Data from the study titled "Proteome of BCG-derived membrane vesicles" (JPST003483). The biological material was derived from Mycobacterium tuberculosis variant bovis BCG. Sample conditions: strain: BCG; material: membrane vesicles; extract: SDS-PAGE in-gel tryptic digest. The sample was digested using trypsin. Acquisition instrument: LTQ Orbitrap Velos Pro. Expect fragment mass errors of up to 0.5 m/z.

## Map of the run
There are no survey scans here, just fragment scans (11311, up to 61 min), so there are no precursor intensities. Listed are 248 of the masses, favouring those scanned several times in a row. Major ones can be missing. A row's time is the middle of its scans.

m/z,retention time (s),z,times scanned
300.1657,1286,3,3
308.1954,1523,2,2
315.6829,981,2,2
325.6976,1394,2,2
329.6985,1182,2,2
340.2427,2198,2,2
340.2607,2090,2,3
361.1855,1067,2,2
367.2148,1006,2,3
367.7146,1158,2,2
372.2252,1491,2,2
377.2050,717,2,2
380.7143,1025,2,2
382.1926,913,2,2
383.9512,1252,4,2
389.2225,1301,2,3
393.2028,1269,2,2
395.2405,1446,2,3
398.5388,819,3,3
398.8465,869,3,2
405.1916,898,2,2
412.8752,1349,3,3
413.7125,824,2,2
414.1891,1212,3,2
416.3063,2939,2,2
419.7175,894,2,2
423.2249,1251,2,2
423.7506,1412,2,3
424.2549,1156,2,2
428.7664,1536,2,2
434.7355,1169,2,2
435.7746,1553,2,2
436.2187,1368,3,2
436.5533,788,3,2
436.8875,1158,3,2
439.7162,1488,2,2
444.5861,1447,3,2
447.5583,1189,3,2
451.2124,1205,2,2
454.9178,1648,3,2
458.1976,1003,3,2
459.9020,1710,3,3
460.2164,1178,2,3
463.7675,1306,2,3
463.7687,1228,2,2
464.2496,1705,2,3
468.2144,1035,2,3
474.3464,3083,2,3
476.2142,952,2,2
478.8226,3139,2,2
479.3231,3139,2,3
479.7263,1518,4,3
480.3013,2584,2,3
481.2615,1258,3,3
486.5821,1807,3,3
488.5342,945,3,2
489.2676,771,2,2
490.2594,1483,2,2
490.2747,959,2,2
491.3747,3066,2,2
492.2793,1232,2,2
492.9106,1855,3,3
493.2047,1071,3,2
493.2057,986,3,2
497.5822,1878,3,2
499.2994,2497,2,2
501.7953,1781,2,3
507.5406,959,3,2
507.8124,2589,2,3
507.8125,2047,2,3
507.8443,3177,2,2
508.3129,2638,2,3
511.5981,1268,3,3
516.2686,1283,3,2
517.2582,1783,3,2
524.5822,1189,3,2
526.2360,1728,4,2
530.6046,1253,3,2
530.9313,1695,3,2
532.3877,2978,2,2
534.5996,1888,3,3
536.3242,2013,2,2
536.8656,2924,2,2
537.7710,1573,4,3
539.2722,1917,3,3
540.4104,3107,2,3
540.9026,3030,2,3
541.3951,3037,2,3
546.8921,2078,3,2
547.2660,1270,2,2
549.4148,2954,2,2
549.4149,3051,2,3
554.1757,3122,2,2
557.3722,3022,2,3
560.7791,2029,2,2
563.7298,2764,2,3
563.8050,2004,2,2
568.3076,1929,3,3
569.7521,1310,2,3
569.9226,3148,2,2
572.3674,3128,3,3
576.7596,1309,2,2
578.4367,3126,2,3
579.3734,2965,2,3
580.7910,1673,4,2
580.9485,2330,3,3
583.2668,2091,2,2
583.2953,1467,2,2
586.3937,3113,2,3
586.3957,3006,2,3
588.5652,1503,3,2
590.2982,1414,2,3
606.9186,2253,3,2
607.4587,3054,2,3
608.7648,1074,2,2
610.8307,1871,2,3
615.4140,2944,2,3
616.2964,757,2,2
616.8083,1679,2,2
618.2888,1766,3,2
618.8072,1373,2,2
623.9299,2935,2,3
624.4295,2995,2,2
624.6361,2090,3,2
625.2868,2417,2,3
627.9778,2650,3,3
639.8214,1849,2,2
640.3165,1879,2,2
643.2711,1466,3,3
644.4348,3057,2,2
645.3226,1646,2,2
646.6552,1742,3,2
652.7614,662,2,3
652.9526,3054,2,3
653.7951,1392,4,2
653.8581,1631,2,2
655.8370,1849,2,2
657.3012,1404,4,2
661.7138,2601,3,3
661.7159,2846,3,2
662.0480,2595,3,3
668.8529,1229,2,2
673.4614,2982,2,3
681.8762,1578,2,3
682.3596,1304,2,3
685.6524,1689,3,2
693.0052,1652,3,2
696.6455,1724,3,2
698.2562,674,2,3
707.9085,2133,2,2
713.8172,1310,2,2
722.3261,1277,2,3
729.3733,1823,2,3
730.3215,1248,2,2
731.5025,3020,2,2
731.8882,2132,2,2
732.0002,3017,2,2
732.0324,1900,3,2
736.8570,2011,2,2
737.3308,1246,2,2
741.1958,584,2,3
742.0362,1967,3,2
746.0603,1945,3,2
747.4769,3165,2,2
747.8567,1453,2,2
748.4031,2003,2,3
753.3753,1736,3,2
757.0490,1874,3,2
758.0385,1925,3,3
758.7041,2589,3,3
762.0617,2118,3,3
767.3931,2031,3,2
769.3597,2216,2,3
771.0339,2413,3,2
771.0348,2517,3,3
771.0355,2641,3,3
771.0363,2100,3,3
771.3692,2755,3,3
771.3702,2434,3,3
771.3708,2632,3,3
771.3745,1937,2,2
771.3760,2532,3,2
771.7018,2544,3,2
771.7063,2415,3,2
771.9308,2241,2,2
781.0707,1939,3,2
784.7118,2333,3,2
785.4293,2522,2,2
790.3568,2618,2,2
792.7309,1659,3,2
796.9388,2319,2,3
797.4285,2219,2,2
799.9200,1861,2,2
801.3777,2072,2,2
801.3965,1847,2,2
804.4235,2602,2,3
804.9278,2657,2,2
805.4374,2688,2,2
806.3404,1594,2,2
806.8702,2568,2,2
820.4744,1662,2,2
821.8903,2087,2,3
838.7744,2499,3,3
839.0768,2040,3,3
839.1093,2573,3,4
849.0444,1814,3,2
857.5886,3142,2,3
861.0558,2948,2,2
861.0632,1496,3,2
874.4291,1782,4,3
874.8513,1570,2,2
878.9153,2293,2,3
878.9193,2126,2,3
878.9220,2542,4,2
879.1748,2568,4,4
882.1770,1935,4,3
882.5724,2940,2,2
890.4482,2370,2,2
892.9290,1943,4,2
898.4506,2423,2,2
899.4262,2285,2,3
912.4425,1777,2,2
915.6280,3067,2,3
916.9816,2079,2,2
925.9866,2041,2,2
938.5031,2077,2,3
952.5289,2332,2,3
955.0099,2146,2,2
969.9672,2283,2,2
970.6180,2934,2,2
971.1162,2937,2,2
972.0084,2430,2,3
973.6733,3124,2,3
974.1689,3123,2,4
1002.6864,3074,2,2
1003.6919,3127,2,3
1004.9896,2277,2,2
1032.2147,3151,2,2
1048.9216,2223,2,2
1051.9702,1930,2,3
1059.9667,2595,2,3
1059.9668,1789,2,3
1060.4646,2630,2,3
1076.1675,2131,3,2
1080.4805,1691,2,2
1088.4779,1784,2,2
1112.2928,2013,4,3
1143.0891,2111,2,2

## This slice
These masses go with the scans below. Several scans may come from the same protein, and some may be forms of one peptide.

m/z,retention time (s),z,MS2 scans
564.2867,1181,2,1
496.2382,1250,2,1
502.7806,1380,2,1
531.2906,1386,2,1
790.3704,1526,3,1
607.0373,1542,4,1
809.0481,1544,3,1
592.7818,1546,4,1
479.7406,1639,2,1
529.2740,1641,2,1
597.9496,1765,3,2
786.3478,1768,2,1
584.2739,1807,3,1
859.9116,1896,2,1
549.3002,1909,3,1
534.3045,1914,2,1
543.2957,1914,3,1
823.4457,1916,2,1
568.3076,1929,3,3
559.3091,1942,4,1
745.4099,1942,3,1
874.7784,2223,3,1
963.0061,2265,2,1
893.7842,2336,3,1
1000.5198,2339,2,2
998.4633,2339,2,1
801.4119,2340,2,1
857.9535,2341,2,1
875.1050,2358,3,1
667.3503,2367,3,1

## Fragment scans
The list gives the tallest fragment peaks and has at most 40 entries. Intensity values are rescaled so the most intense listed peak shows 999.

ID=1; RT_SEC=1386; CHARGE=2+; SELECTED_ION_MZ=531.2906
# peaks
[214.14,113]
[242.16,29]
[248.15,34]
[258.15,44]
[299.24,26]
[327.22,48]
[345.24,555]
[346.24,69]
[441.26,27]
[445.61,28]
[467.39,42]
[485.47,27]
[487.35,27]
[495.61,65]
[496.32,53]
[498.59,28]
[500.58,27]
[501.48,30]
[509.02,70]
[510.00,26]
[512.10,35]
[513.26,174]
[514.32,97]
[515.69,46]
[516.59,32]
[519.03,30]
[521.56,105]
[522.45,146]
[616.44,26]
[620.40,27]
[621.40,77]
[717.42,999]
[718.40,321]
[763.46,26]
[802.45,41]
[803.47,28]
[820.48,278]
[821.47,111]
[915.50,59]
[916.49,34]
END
Proposed sequence: (cam)-AIGFRDPTK (confidence 75%)
From: Dye-decolorizing peroxidase (dyp, I6Y4U9), if the peptide is right
Identified fragments:
m/z 717.42: b6
m/z 345.24: y3
m/z 718.40: b6 13C
m/z 820.48: y7
m/z 522.45: precursor-H2O²⁺
m/z 214.14: a2
m/z 821.47: y7 13C
m/z 327.22: y3-H2O
m/z 467.39: y8²⁺
m/z 802.45: y7-H2O
m/z 248.15: y2
m/z 242.16: b2
m/z 763.46: y6
m/z 616.44: y5
m/z 299.24: b3

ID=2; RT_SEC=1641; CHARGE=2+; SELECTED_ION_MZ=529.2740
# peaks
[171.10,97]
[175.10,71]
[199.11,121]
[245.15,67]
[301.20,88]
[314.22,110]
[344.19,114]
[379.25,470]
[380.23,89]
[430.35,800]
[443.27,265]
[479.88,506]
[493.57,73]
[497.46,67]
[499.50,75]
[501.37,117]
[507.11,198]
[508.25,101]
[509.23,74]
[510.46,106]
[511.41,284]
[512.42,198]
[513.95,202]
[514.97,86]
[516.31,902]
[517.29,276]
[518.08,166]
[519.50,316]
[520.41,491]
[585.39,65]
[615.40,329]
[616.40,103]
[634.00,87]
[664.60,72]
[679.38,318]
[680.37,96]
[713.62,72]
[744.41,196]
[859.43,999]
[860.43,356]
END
Proposed sequence: VVDEVHGFR (confidence 99%)
From: Dye-decolorizing peroxidase (dyp, I6Y4U9)
Identified fragments:
m/z 859.43: y7
m/z 516.31: y4
m/z 430.35: y7²⁺
m/z 479.88: y8²⁺
m/z 520.41: precursor-H2O²⁺
m/z 379.25: y3
m/z 860.43: y7 13C
m/z 615.40: y5
m/z 679.38: b6
m/z 517.29: y4 13C
m/z 443.27: b4
m/z 744.41: y6
m/z 199.11: b2
m/z 314.22: b3
m/z 616.40: y5 13C
m/z 171.10: a2
m/z 680.37: b6 13C
m/z 380.23: y3 13C
m/z 175.10: y1

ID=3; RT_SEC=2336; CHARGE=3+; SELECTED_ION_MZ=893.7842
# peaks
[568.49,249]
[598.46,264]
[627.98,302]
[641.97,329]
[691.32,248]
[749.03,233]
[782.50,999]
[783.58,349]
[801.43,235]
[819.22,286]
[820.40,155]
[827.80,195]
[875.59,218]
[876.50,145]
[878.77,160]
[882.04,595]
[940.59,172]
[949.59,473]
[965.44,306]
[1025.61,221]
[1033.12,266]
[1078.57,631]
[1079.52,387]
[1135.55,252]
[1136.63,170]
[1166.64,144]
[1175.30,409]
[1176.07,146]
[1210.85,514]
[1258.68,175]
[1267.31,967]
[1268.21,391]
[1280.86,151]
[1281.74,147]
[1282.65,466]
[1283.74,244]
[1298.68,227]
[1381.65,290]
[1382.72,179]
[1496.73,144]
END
Proposed sequence: (cam)-FFDNRDLLGFVDGTENPSGPIAIK (confidence 55%) or FFDNRD(cam)LLGFVDGTENPSGPIAIK (confidence 5%) or FFD(cam)NRDLLGFVDGTENPSGPIAIK (confidence 5%)
The fragments leave the site open.
From: Dye-decolorizing peroxidase (dyp, I6Y4U9), if the peptide is right
Identified fragments for the leading candidate:
m/z 782.50: y8
m/z 1267.31: b23²⁺
m/z 1078.57: b8
m/z 1210.85: b22²⁺
m/z 949.59: b16²⁺
m/z 1282.65: b10
m/z 1175.30: b21²⁺
m/z 1079.52: b8 13C
m/z 783.58: y8 13C
m/z 641.97: b10²⁺
m/z 965.44: b7
m/z 1381.65: b11
m/z 598.46: y6
m/z 1135.55: b9
m/z 568.49: b9²⁺
m/z 691.32: b11²⁺
m/z 1283.74: b10 13C
m/z 801.43: y16²⁺
m/z 749.03: b12²⁺
m/z 1298.68: y13
m/z 1025.61: y10
m/z 827.80: b14²⁺
m/z 1382.72: b11 13C
m/z 940.59: b16-H2O²⁺
m/z 1136.63: b9 13C
m/z 1496.73: b12

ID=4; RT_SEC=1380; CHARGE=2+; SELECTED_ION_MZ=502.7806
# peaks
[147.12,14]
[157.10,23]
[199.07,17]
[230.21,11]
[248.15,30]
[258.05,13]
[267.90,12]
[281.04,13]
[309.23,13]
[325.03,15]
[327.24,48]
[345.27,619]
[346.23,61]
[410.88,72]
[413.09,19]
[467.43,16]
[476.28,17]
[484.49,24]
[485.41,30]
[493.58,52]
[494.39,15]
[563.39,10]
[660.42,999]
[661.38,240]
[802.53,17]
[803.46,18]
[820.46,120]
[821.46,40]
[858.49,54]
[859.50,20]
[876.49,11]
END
Proposed sequence: AIGFRDPTK (confidence 99%)
From: Dye-decolorizing peroxidase (dyp, I6Y4U9)
Identified fragments:
m/z 660.42: b6
m/z 345.27: y3
m/z 661.38: b6 13C
m/z 820.46: y7
m/z 410.88: y7²⁺
m/z 858.49: b8
m/z 327.24: y3-H2O
m/z 821.46: y7 13C
m/z 248.15: y2
m/z 157.10: a2
m/z 859.50: b8 13C
m/z 147.12: y1

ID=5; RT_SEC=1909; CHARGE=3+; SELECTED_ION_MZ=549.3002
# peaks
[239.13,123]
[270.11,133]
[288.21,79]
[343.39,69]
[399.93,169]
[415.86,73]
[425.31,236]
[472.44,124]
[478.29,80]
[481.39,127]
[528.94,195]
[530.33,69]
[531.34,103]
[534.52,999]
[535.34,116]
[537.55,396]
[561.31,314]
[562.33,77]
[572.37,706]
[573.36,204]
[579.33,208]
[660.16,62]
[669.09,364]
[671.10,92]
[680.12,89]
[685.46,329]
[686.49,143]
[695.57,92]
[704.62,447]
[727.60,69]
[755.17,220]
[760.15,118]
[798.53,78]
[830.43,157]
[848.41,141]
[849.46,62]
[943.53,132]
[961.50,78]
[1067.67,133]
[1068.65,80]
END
Proposed sequence: HTAPATPGDLLFHIR (confidence 99%)
From: Dye-decolorizing peroxidase (dyp, I6Y4U9)
Identified fragments:
m/z 534.52: y9²⁺
m/z 572.37: y4
m/z 704.62: y13²⁺
m/z 537.55: b11²⁺
m/z 669.09: y12²⁺
m/z 685.46: y5
m/z 561.31: b6-H2O
m/z 425.31: y3
m/z 755.17: y14²⁺
m/z 579.33: b6
m/z 573.36: y4 13C
m/z 528.94: b11-H2O²⁺
m/z 399.93: y6²⁺
m/z 830.43: b9-H2O
m/z 686.49: y5 13C
m/z 848.41: b9
m/z 1067.67: y9
m/z 943.53: b10-H2O
m/z 481.39: b10²⁺
m/z 472.44: b10-H2O²⁺
m/z 239.13: b2
m/z 695.57: y13-H2O²⁺
m/z 671.10: b13-H2O²⁺
m/z 680.12: b13²⁺
m/z 1068.65: y9 13C
m/z 478.29: b5
m/z 288.21: y2
m/z 961.50: b10
m/z 798.53: y6
m/z 562.33: b6-H2O 13C
m/z 415.86: b9-H2O²⁺
m/z 343.39: y5²⁺
m/z 727.60: b14-H2O²⁺
m/z 849.46: b9 13C

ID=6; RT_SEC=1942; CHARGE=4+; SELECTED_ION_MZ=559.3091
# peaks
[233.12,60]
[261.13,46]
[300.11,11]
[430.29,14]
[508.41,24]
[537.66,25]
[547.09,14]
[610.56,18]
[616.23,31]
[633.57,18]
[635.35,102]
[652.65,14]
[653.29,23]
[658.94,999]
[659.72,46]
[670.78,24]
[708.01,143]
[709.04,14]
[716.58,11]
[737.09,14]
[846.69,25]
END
Proposed sequence: LFAGPRPTELHPFVELTGPR (confidence 90%)
From: Dye-decolorizing peroxidase (dyp, I6Y4U9)
Identified fragments:
m/z 658.94: b12²⁺ or y18³⁺
m/z 708.01: y19³⁺
m/z 635.35: y17³⁺
m/z 233.12: a2
m/z 261.13: b2
m/z 616.23: y16³⁺
m/z 846.69: b15²⁺
m/z 508.41: y9²⁺

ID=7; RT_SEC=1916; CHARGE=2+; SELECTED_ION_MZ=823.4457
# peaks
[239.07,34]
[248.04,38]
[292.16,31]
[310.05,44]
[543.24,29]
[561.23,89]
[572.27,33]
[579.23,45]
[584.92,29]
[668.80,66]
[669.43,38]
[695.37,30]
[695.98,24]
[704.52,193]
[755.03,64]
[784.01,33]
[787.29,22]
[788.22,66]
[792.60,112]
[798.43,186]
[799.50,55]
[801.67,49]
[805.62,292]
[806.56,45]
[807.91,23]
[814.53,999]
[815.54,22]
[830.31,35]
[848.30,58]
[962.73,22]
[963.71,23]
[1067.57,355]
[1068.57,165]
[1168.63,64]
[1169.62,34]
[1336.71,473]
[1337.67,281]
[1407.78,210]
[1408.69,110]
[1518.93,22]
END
Same neutral mass as scan 5, at another charge and at about the same time. The peaks in common include that scan's b6, b9, y4, y6, y9, y12²⁺, y13²⁺ and y14²⁺.
Proposed sequence: HTAPATPGDLLFHIR (confidence 99%)
From: Dye-decolorizing peroxidase (dyp, I6Y4U9)
Identified fragments:
m/z 814.53: precursor-H2O²⁺
m/z 1336.71: y12
m/z 1067.57: y9
m/z 1337.67: y12 13C
m/z 1407.78: y13
m/z 704.52: y13²⁺
m/z 798.43: y6
m/z 1068.57: y9 13C
m/z 1408.69: y13 13C
m/z 561.23: b6-H2O
m/z 668.80: y12²⁺
m/z 1168.63: y10
m/z 755.03: y14²⁺
m/z 848.30: b9
m/z 799.50: y6 13C
m/z 579.23: b6
m/z 310.05: b3
m/z 830.31: b9-H2O
m/z 1169.62: y10 13C
m/z 239.07: b2
m/z 572.27: y4
m/z 292.16: b3-H2O
m/z 695.37: y13-H2O²⁺
m/z 584.92: y10²⁺

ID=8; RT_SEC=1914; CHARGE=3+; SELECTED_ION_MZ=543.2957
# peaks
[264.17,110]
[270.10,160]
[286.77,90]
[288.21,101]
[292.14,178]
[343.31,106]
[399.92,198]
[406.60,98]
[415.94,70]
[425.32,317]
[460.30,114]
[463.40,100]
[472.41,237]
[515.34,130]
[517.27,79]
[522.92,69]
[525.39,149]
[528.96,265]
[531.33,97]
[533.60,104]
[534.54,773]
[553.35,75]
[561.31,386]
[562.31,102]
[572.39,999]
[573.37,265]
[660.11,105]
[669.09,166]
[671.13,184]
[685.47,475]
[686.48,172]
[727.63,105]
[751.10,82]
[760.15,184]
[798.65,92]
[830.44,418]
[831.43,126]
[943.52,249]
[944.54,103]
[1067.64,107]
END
Compared with scan 7, the neutral mass is about 18.01 Da lighter. The peaks in common include that scan's y4, y6, y9 and y12²⁺. Shifted by that mass: that scan's b3 to 292.14, b6 to 561.31, b9 to 830.44.
Proposed sequence: HT(-h2o)APATPGDLLFHIR (confidence 70%) or HTAPAT(-h2o)PGDLLFHIR (confidence 15%)
The fragments leave the site open.
From: Dye-decolorizing peroxidase (dyp, I6Y4U9)
Identified fragments for the leading candidate:
m/z 572.39: y4
m/z 534.54: y9²⁺
m/z 685.47: y5
m/z 830.44: b9
m/z 561.31: b6
m/z 425.32: y3
m/z 573.37: y4 13C
m/z 528.96: b11²⁺
m/z 943.52: b10
m/z 472.41: b10²⁺
m/z 399.92: y6²⁺
m/z 671.13: b13²⁺
m/z 292.14: b3
m/z 686.48: y5 13C
m/z 669.09: y12²⁺
m/z 525.39: y9-H2O²⁺
m/z 831.43: b9 13C
m/z 460.30: b5
m/z 264.17: a3
m/z 1067.64: y9
m/z 343.31: y5²⁺
m/z 660.11: y12-H2O²⁺
m/z 727.63: b14²⁺
m/z 944.54: b10 13C
m/z 562.31: b6 13C
m/z 288.21: y2
m/z 463.40: b10-H2O²⁺
m/z 798.65: y6
m/z 286.77: y4²⁺
m/z 415.94: b9²⁺

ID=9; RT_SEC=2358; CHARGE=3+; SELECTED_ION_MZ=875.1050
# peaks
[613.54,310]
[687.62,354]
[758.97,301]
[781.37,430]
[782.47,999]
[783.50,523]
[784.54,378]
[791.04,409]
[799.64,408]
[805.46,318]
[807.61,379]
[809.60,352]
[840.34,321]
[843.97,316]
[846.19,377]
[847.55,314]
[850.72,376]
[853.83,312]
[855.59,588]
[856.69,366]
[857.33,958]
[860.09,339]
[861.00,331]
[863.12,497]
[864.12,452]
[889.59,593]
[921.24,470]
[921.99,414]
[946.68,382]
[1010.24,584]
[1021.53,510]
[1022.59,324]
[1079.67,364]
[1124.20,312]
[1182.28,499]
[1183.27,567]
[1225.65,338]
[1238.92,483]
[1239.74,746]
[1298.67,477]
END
Proposed sequence: FFDN(deam)RDLLGFVDGTENPSGPIAIK (confidence 50%) or FFDNRDLLGFVDGTENPSGPIAIK isolated at M+1 (confidence 15%) or FFDNRDLLGFVDGTEN(deam)PSGPIAIK (confidence 15%)
From: Dye-decolorizing peroxidase (dyp, I6Y4U9), if the peptide is right
Identified fragments for the leading candidate:
m/z 782.47: y8
m/z 783.50: y8 13C
m/z 1238.92: y23²⁺ or b23²⁺
m/z 1298.67: y13

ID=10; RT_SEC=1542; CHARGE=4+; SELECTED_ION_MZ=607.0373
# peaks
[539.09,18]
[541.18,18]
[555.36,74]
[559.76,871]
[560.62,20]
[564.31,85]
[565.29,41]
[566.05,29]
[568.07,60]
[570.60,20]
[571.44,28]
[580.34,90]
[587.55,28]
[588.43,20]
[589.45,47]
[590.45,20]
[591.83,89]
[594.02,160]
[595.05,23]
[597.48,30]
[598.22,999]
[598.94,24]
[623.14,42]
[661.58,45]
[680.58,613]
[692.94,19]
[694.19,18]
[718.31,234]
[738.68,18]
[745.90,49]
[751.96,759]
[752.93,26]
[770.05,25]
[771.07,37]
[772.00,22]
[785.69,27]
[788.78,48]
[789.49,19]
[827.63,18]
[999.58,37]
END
Proposed sequence: ATTIGDEDRNFAGSC(cam)YVH(cam)VQK (confidence 55%) or (cam)-ATTIGDEDRNFAGSC(cam)YVHVQK (confidence 5%)
The fragments leave the site open.
From: Dye-decolorizing peroxidase (dyp, I6Y4U9), if the peptide is right
Identified fragments for the leading candidate:
m/z 751.96: y19³⁺
m/z 680.58: y17³⁺
m/z 718.31: b14²⁺ or y18³⁺
m/z 580.34: y14³⁺

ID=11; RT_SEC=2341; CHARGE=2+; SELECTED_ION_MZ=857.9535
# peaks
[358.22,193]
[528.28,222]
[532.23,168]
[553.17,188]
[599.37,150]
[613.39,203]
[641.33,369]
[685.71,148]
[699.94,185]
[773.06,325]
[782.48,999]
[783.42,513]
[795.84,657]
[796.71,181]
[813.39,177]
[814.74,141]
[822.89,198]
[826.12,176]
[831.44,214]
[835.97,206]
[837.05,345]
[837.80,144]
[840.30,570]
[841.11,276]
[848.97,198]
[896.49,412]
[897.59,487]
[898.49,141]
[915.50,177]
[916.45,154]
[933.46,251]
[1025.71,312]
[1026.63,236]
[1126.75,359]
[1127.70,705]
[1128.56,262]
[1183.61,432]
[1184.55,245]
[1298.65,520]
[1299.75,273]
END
Proposed sequence: LGFVDGTENPSGPIAIK (confidence 99%)
From: Dye-decolorizing peroxidase (dyp, I6Y4U9)
Identified fragments:
m/z 782.48: y8
m/z 1298.65: y13
m/z 783.42: y8 13C
m/z 1183.61: y12
m/z 896.49: y9
m/z 1126.75: y11
m/z 773.06: y15²⁺
m/z 1025.71: y10
m/z 1299.75: y13 13C
m/z 933.46: b9
m/z 1184.55: y12 13C
m/z 1026.63: y10 13C
m/z 848.97: precursor-H2O²⁺
m/z 915.50: b9-H2O
m/z 532.23: b5

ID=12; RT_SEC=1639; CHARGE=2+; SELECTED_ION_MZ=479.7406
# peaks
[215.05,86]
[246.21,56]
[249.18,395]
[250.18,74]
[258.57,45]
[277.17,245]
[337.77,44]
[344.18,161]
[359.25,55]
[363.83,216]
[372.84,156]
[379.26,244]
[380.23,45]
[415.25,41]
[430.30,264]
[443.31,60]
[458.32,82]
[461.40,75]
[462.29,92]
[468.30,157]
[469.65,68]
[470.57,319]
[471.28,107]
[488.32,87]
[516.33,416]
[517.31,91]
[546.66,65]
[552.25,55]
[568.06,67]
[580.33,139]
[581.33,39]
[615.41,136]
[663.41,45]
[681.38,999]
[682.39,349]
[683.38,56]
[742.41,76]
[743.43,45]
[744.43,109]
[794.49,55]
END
Relative to scan 2, this peptide measures about 99.07 Da lighter. Recurring here: scan 2's y3, y4, y5, y6 and y7²⁺. Moved by the same mass: that scan's b3 to 215.05 (b2 here), b4 to 344.18 (b3 here), b6 to 580.33 (b5 here).
Proposed sequence: VDEVHGFR (confidence 99%)
From: Dye-decolorizing peroxidase (dyp, I6Y4U9)
Identified fragments:
m/z 516.33: y4
m/z 470.57: precursor-H2O²⁺
m/z 430.30: y7²⁺
m/z 379.26: y3
m/z 363.83: y6-H2O²⁺
m/z 344.18: b3
m/z 372.84: y6²⁺
m/z 580.33: b5
m/z 615.41: y5
m/z 744.43: y6
m/z 517.31: y4 13C
m/z 215.05: b2
m/z 443.31: b4
m/z 380.23: y3 13C
m/z 415.25: a4
m/z 581.33: b5 13C

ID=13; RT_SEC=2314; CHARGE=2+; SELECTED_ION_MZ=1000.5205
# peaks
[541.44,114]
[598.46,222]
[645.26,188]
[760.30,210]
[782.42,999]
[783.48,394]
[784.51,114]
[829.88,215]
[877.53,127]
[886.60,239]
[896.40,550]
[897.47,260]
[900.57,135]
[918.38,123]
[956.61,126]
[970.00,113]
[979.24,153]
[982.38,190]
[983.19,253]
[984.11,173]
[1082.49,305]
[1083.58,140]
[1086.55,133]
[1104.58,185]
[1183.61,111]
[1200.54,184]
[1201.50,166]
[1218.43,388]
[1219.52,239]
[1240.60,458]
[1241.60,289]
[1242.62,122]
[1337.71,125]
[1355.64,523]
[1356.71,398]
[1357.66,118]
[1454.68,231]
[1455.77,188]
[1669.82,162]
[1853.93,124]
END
Relative to scan 11, the neutral mass is about 285.13 Da heavier. Recurring here: scan 11's y8 and y9. Moved by the same mass: scan 11's b9 to 1218.43 (b11 here).
Proposed sequence: DLLGFVDGTE(cam)NPSGPIAIK (confidence 90%)
From: Dye-decolorizing peroxidase (dyp, I6Y4U9)
Identified fragments:
m/z 782.42: y8
m/z 896.40: y9
m/z 1355.64: y13
m/z 1240.60: y12
m/z 1356.71: y13 13C
m/z 783.48: y8 13C
m/z 1218.43: b11
m/z 1082.49: y10
m/z 1241.60: y12 13C
m/z 897.47: y9 13C
m/z 886.60: y17²⁺
m/z 1219.52: b11 13C
m/z 1454.68: y14
m/z 598.46: y6
m/z 829.88: y16²⁺
m/z 760.30: b7
m/z 645.26: b6
m/z 1455.77: y14 13C
m/z 1104.58: b10
m/z 1200.54: b11-H2O
m/z 1669.82: b16
m/z 1083.58: y10 13C
m/z 1086.55: b10-H2O
m/z 877.53: y17-H2O²⁺
m/z 1853.93: b18
m/z 918.38: b9
m/z 541.44: y5
m/z 1183.61: y11

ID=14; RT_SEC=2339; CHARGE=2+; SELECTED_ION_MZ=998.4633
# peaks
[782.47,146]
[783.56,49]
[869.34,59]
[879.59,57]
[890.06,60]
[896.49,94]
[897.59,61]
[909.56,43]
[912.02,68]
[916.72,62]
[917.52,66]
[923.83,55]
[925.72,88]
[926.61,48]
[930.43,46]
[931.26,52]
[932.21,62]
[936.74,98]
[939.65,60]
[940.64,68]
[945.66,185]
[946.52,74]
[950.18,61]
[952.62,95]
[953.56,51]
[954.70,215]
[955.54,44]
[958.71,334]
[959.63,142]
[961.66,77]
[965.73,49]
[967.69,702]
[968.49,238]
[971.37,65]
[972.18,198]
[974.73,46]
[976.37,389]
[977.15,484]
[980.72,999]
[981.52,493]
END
Proposed sequence: DLLGFVDGTENPSGPIAIK with an iron(III) ion in place of three protons (+52.911 Da) (unlocalised) (confidence 40%)
From: Dye-decolorizing peroxidase (dyp, I6Y4U9), if the peptide is right
Identified fragments:
m/z 782.47: y8
m/z 896.49: y9
m/z 897.59: y9 13C
m/z 783.56: y8 13C

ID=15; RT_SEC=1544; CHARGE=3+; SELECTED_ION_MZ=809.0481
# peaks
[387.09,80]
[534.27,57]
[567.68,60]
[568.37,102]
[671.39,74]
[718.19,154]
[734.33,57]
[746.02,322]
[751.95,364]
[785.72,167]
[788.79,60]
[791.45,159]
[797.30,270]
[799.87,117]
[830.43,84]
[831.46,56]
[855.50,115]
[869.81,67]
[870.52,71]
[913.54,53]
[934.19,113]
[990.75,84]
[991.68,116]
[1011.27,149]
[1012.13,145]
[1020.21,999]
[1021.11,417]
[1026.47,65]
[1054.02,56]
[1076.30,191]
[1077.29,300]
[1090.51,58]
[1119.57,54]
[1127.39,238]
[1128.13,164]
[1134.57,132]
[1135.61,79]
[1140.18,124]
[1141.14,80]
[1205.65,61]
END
Proposed sequence: ATTIGDEDRNFAGSC(cam)YVH(cam)VQK (confidence 90%)
From: Dye-decolorizing peroxidase (dyp, I6Y4U9)
Identified fragments:
m/z 1020.21: y17²⁺
m/z 751.95: y19³⁺
m/z 1127.39: y19²⁺
m/z 1076.30: b19²⁺ or y18²⁺
m/z 785.72: y20³⁺
m/z 718.19: b14²⁺ or y18³⁺
m/z 1134.57: y9
m/z 1140.18: b20²⁺
m/z 991.68: y16²⁺
m/z 934.19: y15²⁺
m/z 568.37: y4
m/z 830.43: y6
m/z 387.09: b4
m/z 1135.61: y9 13C
m/z 869.81: y14²⁺
m/z 1026.47: b18²⁺
m/z 1205.65: y10
m/z 567.68: y9²⁺
m/z 734.33: y12²⁺
m/z 831.46: y6 13C

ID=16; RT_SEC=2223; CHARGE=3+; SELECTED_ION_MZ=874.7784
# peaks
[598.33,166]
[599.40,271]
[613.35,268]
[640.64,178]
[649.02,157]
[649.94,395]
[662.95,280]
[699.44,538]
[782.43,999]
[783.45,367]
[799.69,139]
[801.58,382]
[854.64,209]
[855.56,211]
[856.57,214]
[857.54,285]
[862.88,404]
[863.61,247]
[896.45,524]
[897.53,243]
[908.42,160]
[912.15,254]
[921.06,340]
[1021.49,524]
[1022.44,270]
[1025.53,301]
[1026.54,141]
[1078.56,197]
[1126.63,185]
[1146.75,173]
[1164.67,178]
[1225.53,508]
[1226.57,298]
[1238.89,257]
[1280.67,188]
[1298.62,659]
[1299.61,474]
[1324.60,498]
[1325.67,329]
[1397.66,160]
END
Relative to scan 13, the neutral mass is about 622.29 Da heavier. The peaks in common include that scan's y6, y8 and y9.
Proposed sequence: FFDNRDLLGFVDGTENPSGPIAIK (confidence 99%)
From: Dye-decolorizing peroxidase (dyp, I6Y4U9)
Identified fragments:
m/z 782.43: y8
m/z 1298.62: y13
m/z 699.44: y14²⁺
m/z 896.45: y9
m/z 1021.49: b8
m/z 1225.53: b10
m/z 1324.60: b11
m/z 1299.61: y13 13C
m/z 649.94: y13²⁺
m/z 801.58: y16²⁺
m/z 783.45: y8 13C
m/z 921.06: b16²⁺
m/z 1325.67: b11 13C
m/z 1025.53: y10
m/z 1226.57: b10 13C
m/z 662.95: b11²⁺
m/z 1022.44: b8 13C
m/z 613.35: b10²⁺
m/z 1238.89: b23²⁺
m/z 897.53: y9 13C
m/z 1078.56: b9
m/z 1126.63: y11
m/z 1164.67: y22²⁺
m/z 1146.75: b21²⁺
m/z 598.33: y6
m/z 908.42: b7
m/z 1397.66: y14
m/z 1026.54: y10 13C
m/z 799.69: b14²⁺

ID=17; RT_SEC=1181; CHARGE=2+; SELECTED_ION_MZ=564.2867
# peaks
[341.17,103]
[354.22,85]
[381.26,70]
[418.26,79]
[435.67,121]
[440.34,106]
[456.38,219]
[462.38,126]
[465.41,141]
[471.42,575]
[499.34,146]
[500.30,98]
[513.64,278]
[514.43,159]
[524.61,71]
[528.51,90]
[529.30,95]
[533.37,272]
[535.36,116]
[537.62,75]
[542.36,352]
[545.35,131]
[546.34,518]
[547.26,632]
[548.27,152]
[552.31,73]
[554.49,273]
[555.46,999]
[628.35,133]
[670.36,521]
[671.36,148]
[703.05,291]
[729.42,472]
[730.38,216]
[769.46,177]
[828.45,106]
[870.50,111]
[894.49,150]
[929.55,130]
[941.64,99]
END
Proposed sequence: GEATVHDALSK (confidence 99%)
From: Dye-decolorizing peroxidase (dyp, I6Y4U9)
Identified fragments:
m/z 555.46: precursor-H2O²⁺
m/z 471.42: y9²⁺
m/z 670.36: y6
m/z 533.37: y5
m/z 769.46: y7
m/z 894.49: b9
m/z 671.36: y6 13C
m/z 870.50: y8
m/z 440.34: b5-H2O
m/z 341.17: b4-H2O
m/z 941.64: y9
m/z 418.26: y4

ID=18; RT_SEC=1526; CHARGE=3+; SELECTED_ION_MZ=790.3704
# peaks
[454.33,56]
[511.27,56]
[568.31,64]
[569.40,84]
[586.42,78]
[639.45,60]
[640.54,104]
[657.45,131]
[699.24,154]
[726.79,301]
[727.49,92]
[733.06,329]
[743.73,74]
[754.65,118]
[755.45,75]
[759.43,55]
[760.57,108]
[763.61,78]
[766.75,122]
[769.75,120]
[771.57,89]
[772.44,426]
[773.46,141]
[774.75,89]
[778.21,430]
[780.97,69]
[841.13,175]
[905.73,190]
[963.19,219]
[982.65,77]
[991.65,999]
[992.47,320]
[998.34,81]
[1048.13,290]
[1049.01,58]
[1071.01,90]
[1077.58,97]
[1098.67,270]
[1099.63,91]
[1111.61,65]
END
Proposed sequence: ATTIGDEDRNFAGSC(cam)YVHVQK isolated at M+1 (confidence 85%)
From: Dye-decolorizing peroxidase (dyp, I6Y4U9)
Identified fragments:
m/z 991.65: y17²⁺
m/z 733.06: y19³⁺
m/z 1048.13: y18²⁺
m/z 1098.67: y19²⁺
m/z 963.19: y16²⁺
m/z 905.73: y15²⁺
m/z 841.13: y14²⁺
m/z 699.24: y18³⁺
m/z 766.75: y20³⁺
m/z 1077.58: y9
m/z 998.34: b18²⁺
m/z 982.65: y17-H2O²⁺
m/z 1111.61: b20²⁺
m/z 639.45: y11-H2O²⁺
m/z 511.27: y4

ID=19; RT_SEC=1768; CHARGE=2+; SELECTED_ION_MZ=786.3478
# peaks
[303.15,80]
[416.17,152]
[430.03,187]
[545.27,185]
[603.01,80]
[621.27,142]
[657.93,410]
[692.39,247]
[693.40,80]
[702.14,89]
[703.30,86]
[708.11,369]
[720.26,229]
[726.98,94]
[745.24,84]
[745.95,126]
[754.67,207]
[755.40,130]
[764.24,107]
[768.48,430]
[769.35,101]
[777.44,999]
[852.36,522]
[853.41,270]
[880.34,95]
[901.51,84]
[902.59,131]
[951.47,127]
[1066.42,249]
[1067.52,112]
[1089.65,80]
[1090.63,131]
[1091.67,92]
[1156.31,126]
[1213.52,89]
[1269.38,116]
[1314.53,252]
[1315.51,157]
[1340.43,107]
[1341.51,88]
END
Proposed sequence: (cam)-AETM(ox)DVC(cam)FELAGR (confidence 40%) or AE(cam)TM(ox)DVC(cam)FELAGR (confidence 30%)
The fragments leave the site open.
From: Dye-decolorizing peroxidase (dyp, I6Y4U9), if the peptide is right
Identified fragments for the leading candidate:
m/z 777.44: precursor-H2O²⁺
m/z 852.36: y7
m/z 657.93: y11²⁺
m/z 853.41: y7 13C
m/z 1314.53: y11
m/z 1066.42: y9
m/z 692.39: y6
m/z 720.26: b6
m/z 545.27: y5
m/z 1315.51: y11 13C
m/z 416.17: y4
m/z 621.27: b5
m/z 951.47: y8
m/z 1156.31: b9
m/z 1269.38: b10
m/z 1067.52: y9 13C
m/z 1340.43: b11
m/z 880.34: b7
m/z 1213.52: y10
m/z 702.14: b6-H2O
m/z 1341.51: b11 13C
m/z 693.40: y6 13C
m/z 303.15: y3
m/z 603.01: b5-H2O

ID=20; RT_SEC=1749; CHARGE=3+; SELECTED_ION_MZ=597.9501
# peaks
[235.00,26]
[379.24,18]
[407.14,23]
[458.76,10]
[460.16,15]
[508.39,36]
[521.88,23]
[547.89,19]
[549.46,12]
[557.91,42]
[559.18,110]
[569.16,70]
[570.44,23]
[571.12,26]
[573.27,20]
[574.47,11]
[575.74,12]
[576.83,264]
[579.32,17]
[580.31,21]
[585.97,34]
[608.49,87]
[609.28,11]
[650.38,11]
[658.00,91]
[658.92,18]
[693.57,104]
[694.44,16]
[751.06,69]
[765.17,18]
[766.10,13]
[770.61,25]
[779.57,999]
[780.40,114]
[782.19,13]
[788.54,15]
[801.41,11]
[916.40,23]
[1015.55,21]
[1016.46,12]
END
Proposed sequence: SM(ox)GDAVTVVDEVH(cam)GFR (confidence 70%)
From: Dye-decolorizing peroxidase (dyp, I6Y4U9), if the peptide is right
Identified fragments:
m/z 779.57: y14²⁺
m/z 559.18: b6-H2O
m/z 693.57: y12²⁺
m/z 658.00: y11²⁺
m/z 608.49: y10²⁺
m/z 569.16: y15³⁺
m/z 751.06: y13²⁺
m/z 557.91: y9²⁺
m/z 508.39: y8²⁺
m/z 235.00: b2
m/z 916.40: y7
m/z 407.14: b4
m/z 1015.55: y8
m/z 573.27: y4
m/z 1016.46: y8 13C

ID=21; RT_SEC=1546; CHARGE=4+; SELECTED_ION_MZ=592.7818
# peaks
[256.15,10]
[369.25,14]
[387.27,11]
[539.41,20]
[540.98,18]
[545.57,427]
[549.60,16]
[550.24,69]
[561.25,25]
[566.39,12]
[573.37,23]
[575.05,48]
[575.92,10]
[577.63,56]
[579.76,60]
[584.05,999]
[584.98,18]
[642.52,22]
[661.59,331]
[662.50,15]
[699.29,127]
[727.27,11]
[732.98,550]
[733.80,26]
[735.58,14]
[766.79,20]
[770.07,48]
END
Proposed sequence: ATTIGDEDRNFAGSC(cam)YVHVQK (confidence 90%)
From: Dye-decolorizing peroxidase (dyp, I6Y4U9)
Identified fragments:
m/z 732.98: y19³⁺
m/z 661.59: y17³⁺
m/z 699.29: y18³⁺
m/z 575.05: y10²⁺
m/z 561.25: y14³⁺
m/z 642.52: y16³⁺
m/z 539.41: y9²⁺

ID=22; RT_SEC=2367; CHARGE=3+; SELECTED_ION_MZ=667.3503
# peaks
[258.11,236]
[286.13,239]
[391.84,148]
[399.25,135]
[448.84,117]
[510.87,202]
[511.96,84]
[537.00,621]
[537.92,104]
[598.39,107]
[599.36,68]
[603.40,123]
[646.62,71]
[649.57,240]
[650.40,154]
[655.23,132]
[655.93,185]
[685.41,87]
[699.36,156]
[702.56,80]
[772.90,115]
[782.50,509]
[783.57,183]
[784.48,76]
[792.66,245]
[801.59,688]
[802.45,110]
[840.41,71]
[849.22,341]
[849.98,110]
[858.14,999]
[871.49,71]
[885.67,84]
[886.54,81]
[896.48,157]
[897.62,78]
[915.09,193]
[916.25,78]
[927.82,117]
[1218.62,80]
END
Same neutral mass as scan 13, at another charge. A modification may sit on another residue here, which would move the fragments between the two sites. Recurring here: that scan's b11, y6, y8 and y9.
Proposed sequence: (cam)-DLLGFVDGTENPSGPIAIK (confidence 65%) or D(cam)LLGFVDGTENPSGPIAIK (confidence 10%)
The fragments leave the site open.
From: Dye-decolorizing peroxidase (dyp, I6Y4U9), if the peptide is right
Identified fragments for the leading candidate:
m/z 858.14: y17²⁺
m/z 801.59: y16²⁺
m/z 782.50: y8
m/z 849.22: y17-H2O²⁺
m/z 792.66: y16-H2O²⁺
m/z 649.57: b12-H2O²⁺ or y13²⁺
m/z 286.13: b2
m/z 258.11: a2
m/z 783.57: y8 13C
m/z 896.48: y9
m/z 699.36: y14²⁺
m/z 391.84: y8²⁺
m/z 399.25: b3
m/z 603.40: b5
m/z 448.84: y9²⁺
m/z 927.82: b18²⁺
m/z 772.90: y15²⁺
m/z 598.39: y6
m/z 685.41: y7
m/z 1218.62: b11
m/z 897.62: y9 13C

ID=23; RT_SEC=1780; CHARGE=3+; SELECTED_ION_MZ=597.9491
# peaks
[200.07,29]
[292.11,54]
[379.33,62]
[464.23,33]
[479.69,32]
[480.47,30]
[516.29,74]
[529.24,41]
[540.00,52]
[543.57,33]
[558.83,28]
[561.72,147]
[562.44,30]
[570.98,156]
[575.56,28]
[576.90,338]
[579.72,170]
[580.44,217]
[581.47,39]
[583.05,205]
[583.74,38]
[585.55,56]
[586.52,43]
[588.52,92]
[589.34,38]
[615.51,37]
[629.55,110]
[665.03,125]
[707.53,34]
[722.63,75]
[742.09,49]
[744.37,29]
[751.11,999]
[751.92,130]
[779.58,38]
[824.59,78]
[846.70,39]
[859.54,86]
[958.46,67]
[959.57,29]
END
Against scan 2, the neutral mass is about 734.29 Da heavier. Shared peaks include scan 2's y3, y4, y6, y7 and y8²⁺.
Proposed sequence: (cam)-SM(ox)GDAVTVVDEVHGFR (confidence 75%)
From: Dye-decolorizing peroxidase (dyp, I6Y4U9), if the peptide is right
Identified fragments:
m/z 751.11: y14²⁺
m/z 579.72: y10²⁺
m/z 570.98: y10-H2O²⁺
m/z 665.03: y12²⁺
m/z 629.55: y11²⁺
m/z 859.54: y7
m/z 824.59: y15²⁺
m/z 722.63: y13²⁺
m/z 516.29: y4
m/z 958.46: y8
m/z 379.33: y3
m/z 292.11: b2
m/z 529.24: y9²⁺
m/z 707.53: b13²⁺
m/z 464.23: b4
m/z 479.69: y8²⁺
m/z 744.37: y6
m/z 959.57: y8 13C

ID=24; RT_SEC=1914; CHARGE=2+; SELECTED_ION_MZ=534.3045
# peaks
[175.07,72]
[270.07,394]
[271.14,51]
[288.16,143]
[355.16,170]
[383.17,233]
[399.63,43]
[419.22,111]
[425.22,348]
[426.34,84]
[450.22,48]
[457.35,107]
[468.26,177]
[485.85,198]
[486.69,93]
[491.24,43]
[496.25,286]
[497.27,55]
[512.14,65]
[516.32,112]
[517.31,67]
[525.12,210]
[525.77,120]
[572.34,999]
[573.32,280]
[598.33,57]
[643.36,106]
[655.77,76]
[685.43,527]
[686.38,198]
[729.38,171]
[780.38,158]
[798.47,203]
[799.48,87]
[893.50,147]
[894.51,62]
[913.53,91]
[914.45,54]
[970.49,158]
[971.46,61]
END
Against scan 7, this peptide measures about 578.28 Da lighter. Shared peaks include that scan's y4 and y6. Moved by the same mass: that scan's b9 to 270.07 (b3 here).
Proposed sequence: PGDLLFHIR (confidence 99%)
From: Dye-decolorizing peroxidase (dyp, I6Y4U9)
Identified fragments:
m/z 572.34: y4
m/z 685.43: y5
m/z 270.07: b3
m/z 425.22: y3
m/z 496.25: b5
m/z 573.32: y4 13C
m/z 383.17: b4
m/z 525.12: precursor-H2O²⁺
m/z 798.47: y6
m/z 485.85: y8²⁺
m/z 686.38: y5 13C
m/z 468.26: a5
m/z 355.16: a4
m/z 780.38: b7
m/z 970.49: y8
m/z 893.50: b8
m/z 288.16: y2
m/z 457.35: y7²⁺
m/z 643.36: b6
m/z 913.53: y7
m/z 799.48: y6 13C
m/z 426.34: y3 13C
m/z 175.07: y1
m/z 894.51: b8 13C
m/z 971.46: y8 13C
m/z 497.27: b5 13C
m/z 914.45: y7 13C
m/z 399.63: y6²⁺

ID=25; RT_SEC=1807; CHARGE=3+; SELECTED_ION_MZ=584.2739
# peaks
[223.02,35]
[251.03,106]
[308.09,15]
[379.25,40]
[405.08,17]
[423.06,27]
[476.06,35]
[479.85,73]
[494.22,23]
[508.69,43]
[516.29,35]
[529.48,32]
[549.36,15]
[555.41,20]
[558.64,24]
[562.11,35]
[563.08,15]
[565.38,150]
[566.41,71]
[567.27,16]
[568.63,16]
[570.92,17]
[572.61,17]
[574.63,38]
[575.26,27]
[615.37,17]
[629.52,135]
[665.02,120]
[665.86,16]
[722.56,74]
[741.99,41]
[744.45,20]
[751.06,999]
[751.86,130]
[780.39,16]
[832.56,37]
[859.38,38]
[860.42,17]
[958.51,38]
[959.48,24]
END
Compared with scan 2, the neutral mass is about 693.27 Da heavier. Recurring here: scan 2's y3, y4, y5, y6, y7 and y8²⁺.
Proposed sequence: SM(diox)GDAVTVVDEVHGFR (confidence 90%)
From: Dye-decolorizing peroxidase (dyp, I6Y4U9)
Identified fragments:
m/z 751.06: y14²⁺
m/z 629.52: y11²⁺
m/z 665.02: y12²⁺
m/z 251.03: b2
m/z 722.56: y13²⁺
m/z 479.85: y8²⁺
m/z 741.99: y14-H2O²⁺
m/z 379.25: y3
m/z 958.51: y8
m/z 859.38: y7
m/z 832.56: y15²⁺
m/z 223.02: a2
m/z 516.29: y4
m/z 529.48: y9²⁺
m/z 423.06: b4
m/z 575.26: b6-H2O
m/z 959.48: y8 13C
m/z 494.22: b5
m/z 744.45: y6
m/z 615.37: y5
m/z 860.42: y7 13C
m/z 308.09: b3

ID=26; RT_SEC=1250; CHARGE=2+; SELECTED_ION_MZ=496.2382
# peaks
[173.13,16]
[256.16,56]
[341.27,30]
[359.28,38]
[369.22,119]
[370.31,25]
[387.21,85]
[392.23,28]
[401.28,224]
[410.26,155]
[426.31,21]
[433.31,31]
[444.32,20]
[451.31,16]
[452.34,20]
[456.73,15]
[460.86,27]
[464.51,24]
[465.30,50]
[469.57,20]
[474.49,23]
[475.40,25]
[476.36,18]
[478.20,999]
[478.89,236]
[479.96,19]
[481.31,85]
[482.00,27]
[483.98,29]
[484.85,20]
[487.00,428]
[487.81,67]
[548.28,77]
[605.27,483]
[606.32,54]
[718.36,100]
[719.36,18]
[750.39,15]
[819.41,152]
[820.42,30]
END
Proposed sequence: ATTIGDE(me)DR (confidence 65%) or ATTIGDED(me)R (confidence 15%) or ATTIGD(me)EDR (confidence 5%)
The fragments leave the site open.
From: Dye-decolorizing peroxidase (dyp, I6Y4U9)
Identified fragments for the leading candidate:
m/z 605.27: y5
m/z 487.00: precursor-H2O²⁺
m/z 401.28: y7-H2O²⁺
m/z 410.26: y7²⁺
m/z 819.41: y7
m/z 369.22: b4-H2O
m/z 718.36: y6
m/z 387.21: b4
m/z 548.28: y4
m/z 256.16: b3-H2O
m/z 606.32: y5 13C
m/z 359.28: a4
m/z 433.31: y3
m/z 820.42: y7 13C
m/z 460.86: y8²⁺
m/z 370.31: b4-H2O 13C
m/z 426.31: b5-H2O
m/z 444.32: b5
m/z 719.36: y6 13C
m/z 173.13: b2

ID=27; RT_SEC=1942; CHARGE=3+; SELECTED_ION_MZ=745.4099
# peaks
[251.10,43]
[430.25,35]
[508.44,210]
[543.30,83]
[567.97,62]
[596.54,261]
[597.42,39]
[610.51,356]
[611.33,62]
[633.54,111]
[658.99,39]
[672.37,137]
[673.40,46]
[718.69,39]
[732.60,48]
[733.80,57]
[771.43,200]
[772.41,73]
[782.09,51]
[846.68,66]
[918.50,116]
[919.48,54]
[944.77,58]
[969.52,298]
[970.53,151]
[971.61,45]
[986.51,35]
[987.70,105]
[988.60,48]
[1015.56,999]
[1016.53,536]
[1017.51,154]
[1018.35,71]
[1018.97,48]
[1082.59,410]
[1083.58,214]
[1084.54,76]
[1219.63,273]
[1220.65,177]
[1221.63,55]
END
Proposed sequence: LFAGPRPTELHPFVELTGPR (confidence 90%)
From: Dye-decolorizing peroxidase (dyp, I6Y4U9)
Identified fragments:
m/z 1015.56: y9
m/z 1016.53: y9 13C
m/z 1082.59: b10
m/z 610.51: b11²⁺
m/z 969.52: b9
m/z 1219.63: b11
m/z 1083.58: b10 13C
m/z 508.44: y9²⁺
m/z 771.43: y7
m/z 1220.65: b11 13C
m/z 970.53: b9 13C
m/z 672.37: y6
m/z 918.50: y8
m/z 633.54: y11²⁺
m/z 987.70: y18²⁺
m/z 543.30: y5
m/z 772.41: y7 13C
m/z 846.68: b15²⁺
m/z 567.97: y10-H2O²⁺
m/z 919.48: y8 13C
m/z 782.09: b14²⁺
m/z 732.60: b13²⁺
m/z 673.40: y6 13C
m/z 430.25: y4

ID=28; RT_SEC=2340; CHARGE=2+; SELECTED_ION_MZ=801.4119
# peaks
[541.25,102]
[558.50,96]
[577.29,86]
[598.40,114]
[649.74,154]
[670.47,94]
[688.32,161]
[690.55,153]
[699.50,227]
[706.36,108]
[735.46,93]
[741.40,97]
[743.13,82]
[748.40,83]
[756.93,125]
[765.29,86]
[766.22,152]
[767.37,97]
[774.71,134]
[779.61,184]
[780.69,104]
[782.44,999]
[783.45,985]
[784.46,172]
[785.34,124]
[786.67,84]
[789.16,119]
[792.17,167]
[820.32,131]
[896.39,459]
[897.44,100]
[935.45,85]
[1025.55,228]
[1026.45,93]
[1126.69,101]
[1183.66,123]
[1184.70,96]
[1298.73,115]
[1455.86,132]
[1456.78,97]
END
Compared with scan 11, the neutral mass is about 113.08 Da lighter. Recurring here: scan 11's y8, y9, y10, y11, y12 and y13. Moved by the same mass: scan 11's b9 to 820.32 (b8 here).
Proposed sequence: GFVDGTENPSGPIAIK (confidence 99%)
From: Dye-decolorizing peroxidase (dyp, I6Y4U9)
Identified fragments:
m/z 782.44: y8
m/z 896.39: y9
m/z 1025.55: y10
m/z 699.50: y14²⁺
m/z 688.32: b7-H2O
m/z 649.74: y13²⁺
m/z 1455.86: b15
m/z 820.32: b8
m/z 1183.66: y12
m/z 1298.73: y13
m/z 598.40: y6
m/z 706.36: b7
m/z 541.25: y5
m/z 1126.69: y11
m/z 897.44: y9 13C
m/z 1456.78: b15 13C
m/z 1184.70: y12 13C
m/z 1026.45: y10 13C
m/z 577.29: b6

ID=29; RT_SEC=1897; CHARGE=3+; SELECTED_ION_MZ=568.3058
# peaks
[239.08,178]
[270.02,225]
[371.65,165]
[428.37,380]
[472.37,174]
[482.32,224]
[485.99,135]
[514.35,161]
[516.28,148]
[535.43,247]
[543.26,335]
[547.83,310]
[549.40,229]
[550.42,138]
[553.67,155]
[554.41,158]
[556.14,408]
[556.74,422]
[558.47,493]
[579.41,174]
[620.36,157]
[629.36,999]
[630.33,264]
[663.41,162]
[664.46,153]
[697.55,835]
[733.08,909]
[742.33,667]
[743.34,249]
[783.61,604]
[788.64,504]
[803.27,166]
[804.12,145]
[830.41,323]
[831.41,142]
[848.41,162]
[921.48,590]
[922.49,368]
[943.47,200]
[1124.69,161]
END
Relative to scan 5, this peptide measures about 57.02 Da heavier. The peaks in common include that scan's b2, b6 and b9. Moved by the same mass, divided by the ion's charge: that scan's y3 to 482.32, y4 to 629.36, y5 to 742.33, y5²⁺ to 371.65, y6²⁺ to 428.37.
Proposed sequence: HTAPATPGDLLFH(cam)IR (confidence 70%)
From: Dye-decolorizing peroxidase (dyp, I6Y4U9), if the peptide is right
Identified fragments:
m/z 629.36: y4
m/z 733.08: y13²⁺
m/z 697.55: y12²⁺
m/z 742.33: y5
m/z 783.61: y14²⁺
m/z 428.37: y6²⁺
m/z 630.33: y4 13C
m/z 743.34: y5 13C
m/z 482.32: y3
m/z 943.47: b10-H2O
m/z 239.08: b2
m/z 472.37: b10-H2O²⁺
m/z 579.41: b6
m/z 371.65: y5²⁺
m/z 848.41: b9
m/z 514.35: y8²⁺
m/z 1124.69: y9
m/z 485.99: y7²⁺

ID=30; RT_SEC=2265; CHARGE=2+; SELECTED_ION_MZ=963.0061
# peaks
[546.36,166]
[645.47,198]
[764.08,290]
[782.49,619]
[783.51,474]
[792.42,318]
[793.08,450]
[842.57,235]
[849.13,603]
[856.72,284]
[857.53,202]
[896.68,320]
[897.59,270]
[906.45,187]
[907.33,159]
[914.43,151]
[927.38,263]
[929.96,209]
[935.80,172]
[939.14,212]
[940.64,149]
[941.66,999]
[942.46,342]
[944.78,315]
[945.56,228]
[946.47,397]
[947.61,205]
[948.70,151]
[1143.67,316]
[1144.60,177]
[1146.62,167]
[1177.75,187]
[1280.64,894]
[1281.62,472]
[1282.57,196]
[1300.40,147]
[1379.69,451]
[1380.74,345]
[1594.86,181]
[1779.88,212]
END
Proposed sequence: DLLGFVDGT(-h2o)ENPSGPIAIK (confidence 15%) or DLLGFVD(-h2o)GTENPSGPIAIK (confidence 10%) or DLLGFVDGTE(-h2o)NPSGPIAIK (confidence 10%)
The fragments leave the site open.
From: Dye-decolorizing peroxidase (dyp, I6Y4U9), if the peptide is right
Identified fragments for the leading candidate:
m/z 1280.64: y13
m/z 782.49: y8
m/z 849.13: y17²⁺
m/z 1281.62: y13 13C
m/z 1379.69: y14
m/z 1380.74: y14 13C
m/z 896.68: y9 or y18-H2O²⁺
m/z 792.42: y16²⁺
m/z 1143.67: b11
m/z 764.08: y15²⁺
m/z 645.47: b6
m/z 1594.86: b16
m/z 1144.60: b11 13C
m/z 546.36: b5

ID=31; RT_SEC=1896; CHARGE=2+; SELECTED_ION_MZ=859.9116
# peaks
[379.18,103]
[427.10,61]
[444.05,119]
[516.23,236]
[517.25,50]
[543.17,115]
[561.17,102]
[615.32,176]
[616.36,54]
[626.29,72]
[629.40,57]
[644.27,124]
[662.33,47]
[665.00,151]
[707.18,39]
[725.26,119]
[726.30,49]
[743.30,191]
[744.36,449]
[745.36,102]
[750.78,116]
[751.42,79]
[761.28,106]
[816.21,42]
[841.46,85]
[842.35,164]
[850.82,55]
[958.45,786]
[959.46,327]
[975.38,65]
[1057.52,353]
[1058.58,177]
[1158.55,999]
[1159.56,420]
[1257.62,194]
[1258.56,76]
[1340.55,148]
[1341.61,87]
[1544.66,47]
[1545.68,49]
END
Compared with scan 25, this peptide measures about 31.99 Da lighter. Shared peaks include scan 25's y3, y4, y5, y6, y8, y11²⁺, y12²⁺ and y14²⁺.
Proposed sequence: SMGDAVTVVDEVHGFR (confidence 99%)
From: Dye-decolorizing peroxidase (dyp, I6Y4U9)
Identified fragments:
m/z 1158.55: y10
m/z 958.45: y8
m/z 744.36: y6
m/z 1159.56: y10 13C
m/z 1057.52: y9
m/z 959.46: y8 13C
m/z 516.23: y4
m/z 1257.62: y11
m/z 743.30: b8-H2O
m/z 1058.58: y9 13C
m/z 615.32: y5
m/z 842.35: b9-H2O or y7-NH3
m/z 665.00: y12²⁺
m/z 1340.55: b13
m/z 644.27: b7-H2O
m/z 444.05: b5-H2O
m/z 750.78: y14²⁺
m/z 543.17: b6-H2O
m/z 761.28: b8
m/z 379.18: y3
m/z 561.17: b6
m/z 745.36: y6 13C
m/z 1341.61: b13 13C
m/z 1258.56: y11 13C
m/z 975.38: b10
m/z 629.40: y11²⁺
m/z 850.82: precursor-H2O²⁺
m/z 616.36: y5 13C
m/z 517.25: y4 13C
m/z 1545.68: b15 13C
m/z 1544.66: b15
m/z 662.33: b7

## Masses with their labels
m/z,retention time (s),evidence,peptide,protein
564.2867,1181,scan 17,GEATVHDALSK,dyp
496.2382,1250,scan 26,ATTIGDE(me)DR (site uncertain),dyp
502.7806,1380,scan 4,AIGFRDPTK,dyp
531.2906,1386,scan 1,(cam)-AIGFRDPTK (uncertain),"dyp, if the peptide is right"
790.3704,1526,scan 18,ATTIGDEDRNFAGSC(cam)YVHVQK isolated at M+1,dyp
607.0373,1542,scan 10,ATTIGDEDRNFAGSC(cam)YVH(cam)VQK (uncertain),"dyp, if the peptide is right"
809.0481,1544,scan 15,ATTIGDEDRNFAGSC(cam)YVH(cam)VQK,dyp
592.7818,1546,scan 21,ATTIGDEDRNFAGSC(cam)YVHVQK,dyp
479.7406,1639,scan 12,VDEVHGFR,dyp
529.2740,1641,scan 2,VVDEVHGFR,dyp
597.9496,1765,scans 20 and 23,(cam)-SM(ox)GDAVTVVDEVHGFR (uncertain),"dyp, if the peptide is right"
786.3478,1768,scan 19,(cam)-AETM(ox)DVC(cam)FELAGR (only a guess),"dyp, if the peptide is right"
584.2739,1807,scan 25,SM(diox)GDAVTVVDEVHGFR,dyp
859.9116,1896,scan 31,SMGDAVTVVDEVHGFR,dyp
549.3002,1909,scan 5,HTAPATPGDLLFHIR,dyp
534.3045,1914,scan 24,PGDLLFHIR,dyp
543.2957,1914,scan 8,HT(-h2o)APATPGDLLFHIR (site uncertain),dyp
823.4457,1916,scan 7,HTAPATPGDLLFHIR,dyp
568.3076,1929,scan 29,HTAPATPGDLLFH(cam)IR (uncertain),"dyp, if the peptide is right"
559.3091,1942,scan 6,LFAGPRPTELHPFVELTGPR,dyp
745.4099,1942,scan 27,LFAGPRPTELHPFVELTGPR,dyp
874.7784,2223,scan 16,FFDNRDLLGFVDGTENPSGPIAIK,dyp
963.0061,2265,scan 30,DLLGFVDGT(-h2o)ENPSGPIAIK (only a guess),"dyp, if the peptide is right"
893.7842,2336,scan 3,(cam)-FFDNRDLLGFVDGTENPSGPIAIK (uncertain),"dyp, if the peptide is right"
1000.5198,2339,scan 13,DLLGFVDGTE(cam)NPSGPIAIK,dyp
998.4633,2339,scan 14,DLLGFVDGTENPSGPIAIK with an iron(III) ion in place of three protons (+52.911 Da) (unlocalised) (only a guess),"dyp, if the peptide is right"
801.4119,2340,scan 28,GFVDGTENPSGPIAIK,dyp
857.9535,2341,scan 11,LGFVDGTENPSGPIAIK,dyp
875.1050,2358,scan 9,FFDN(deam)RDLLGFVDGTENPSGPIAIK (only a guess),"dyp, if the peptide is right"
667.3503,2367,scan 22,(cam)-DLLGFVDGTENPSGPIAIK (uncertain),"dyp, if the peptide is right"

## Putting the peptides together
- Scans 2, 4, 5, 6, 7, 8, 11, 12, 13, 15, 16, 17, 18, 21, 24, 25, 26, 27, 28 and 31: 14 peptides of Dye-decolorizing peroxidase (dyp, I6Y4U9). These scans cover residues 30-40, 47-55, 71-105 and 122-182 of its 335 residues. Scans 1, 3, 9, 10, 14, 19, 20, 22, 23, 29 and 30 may belong here too.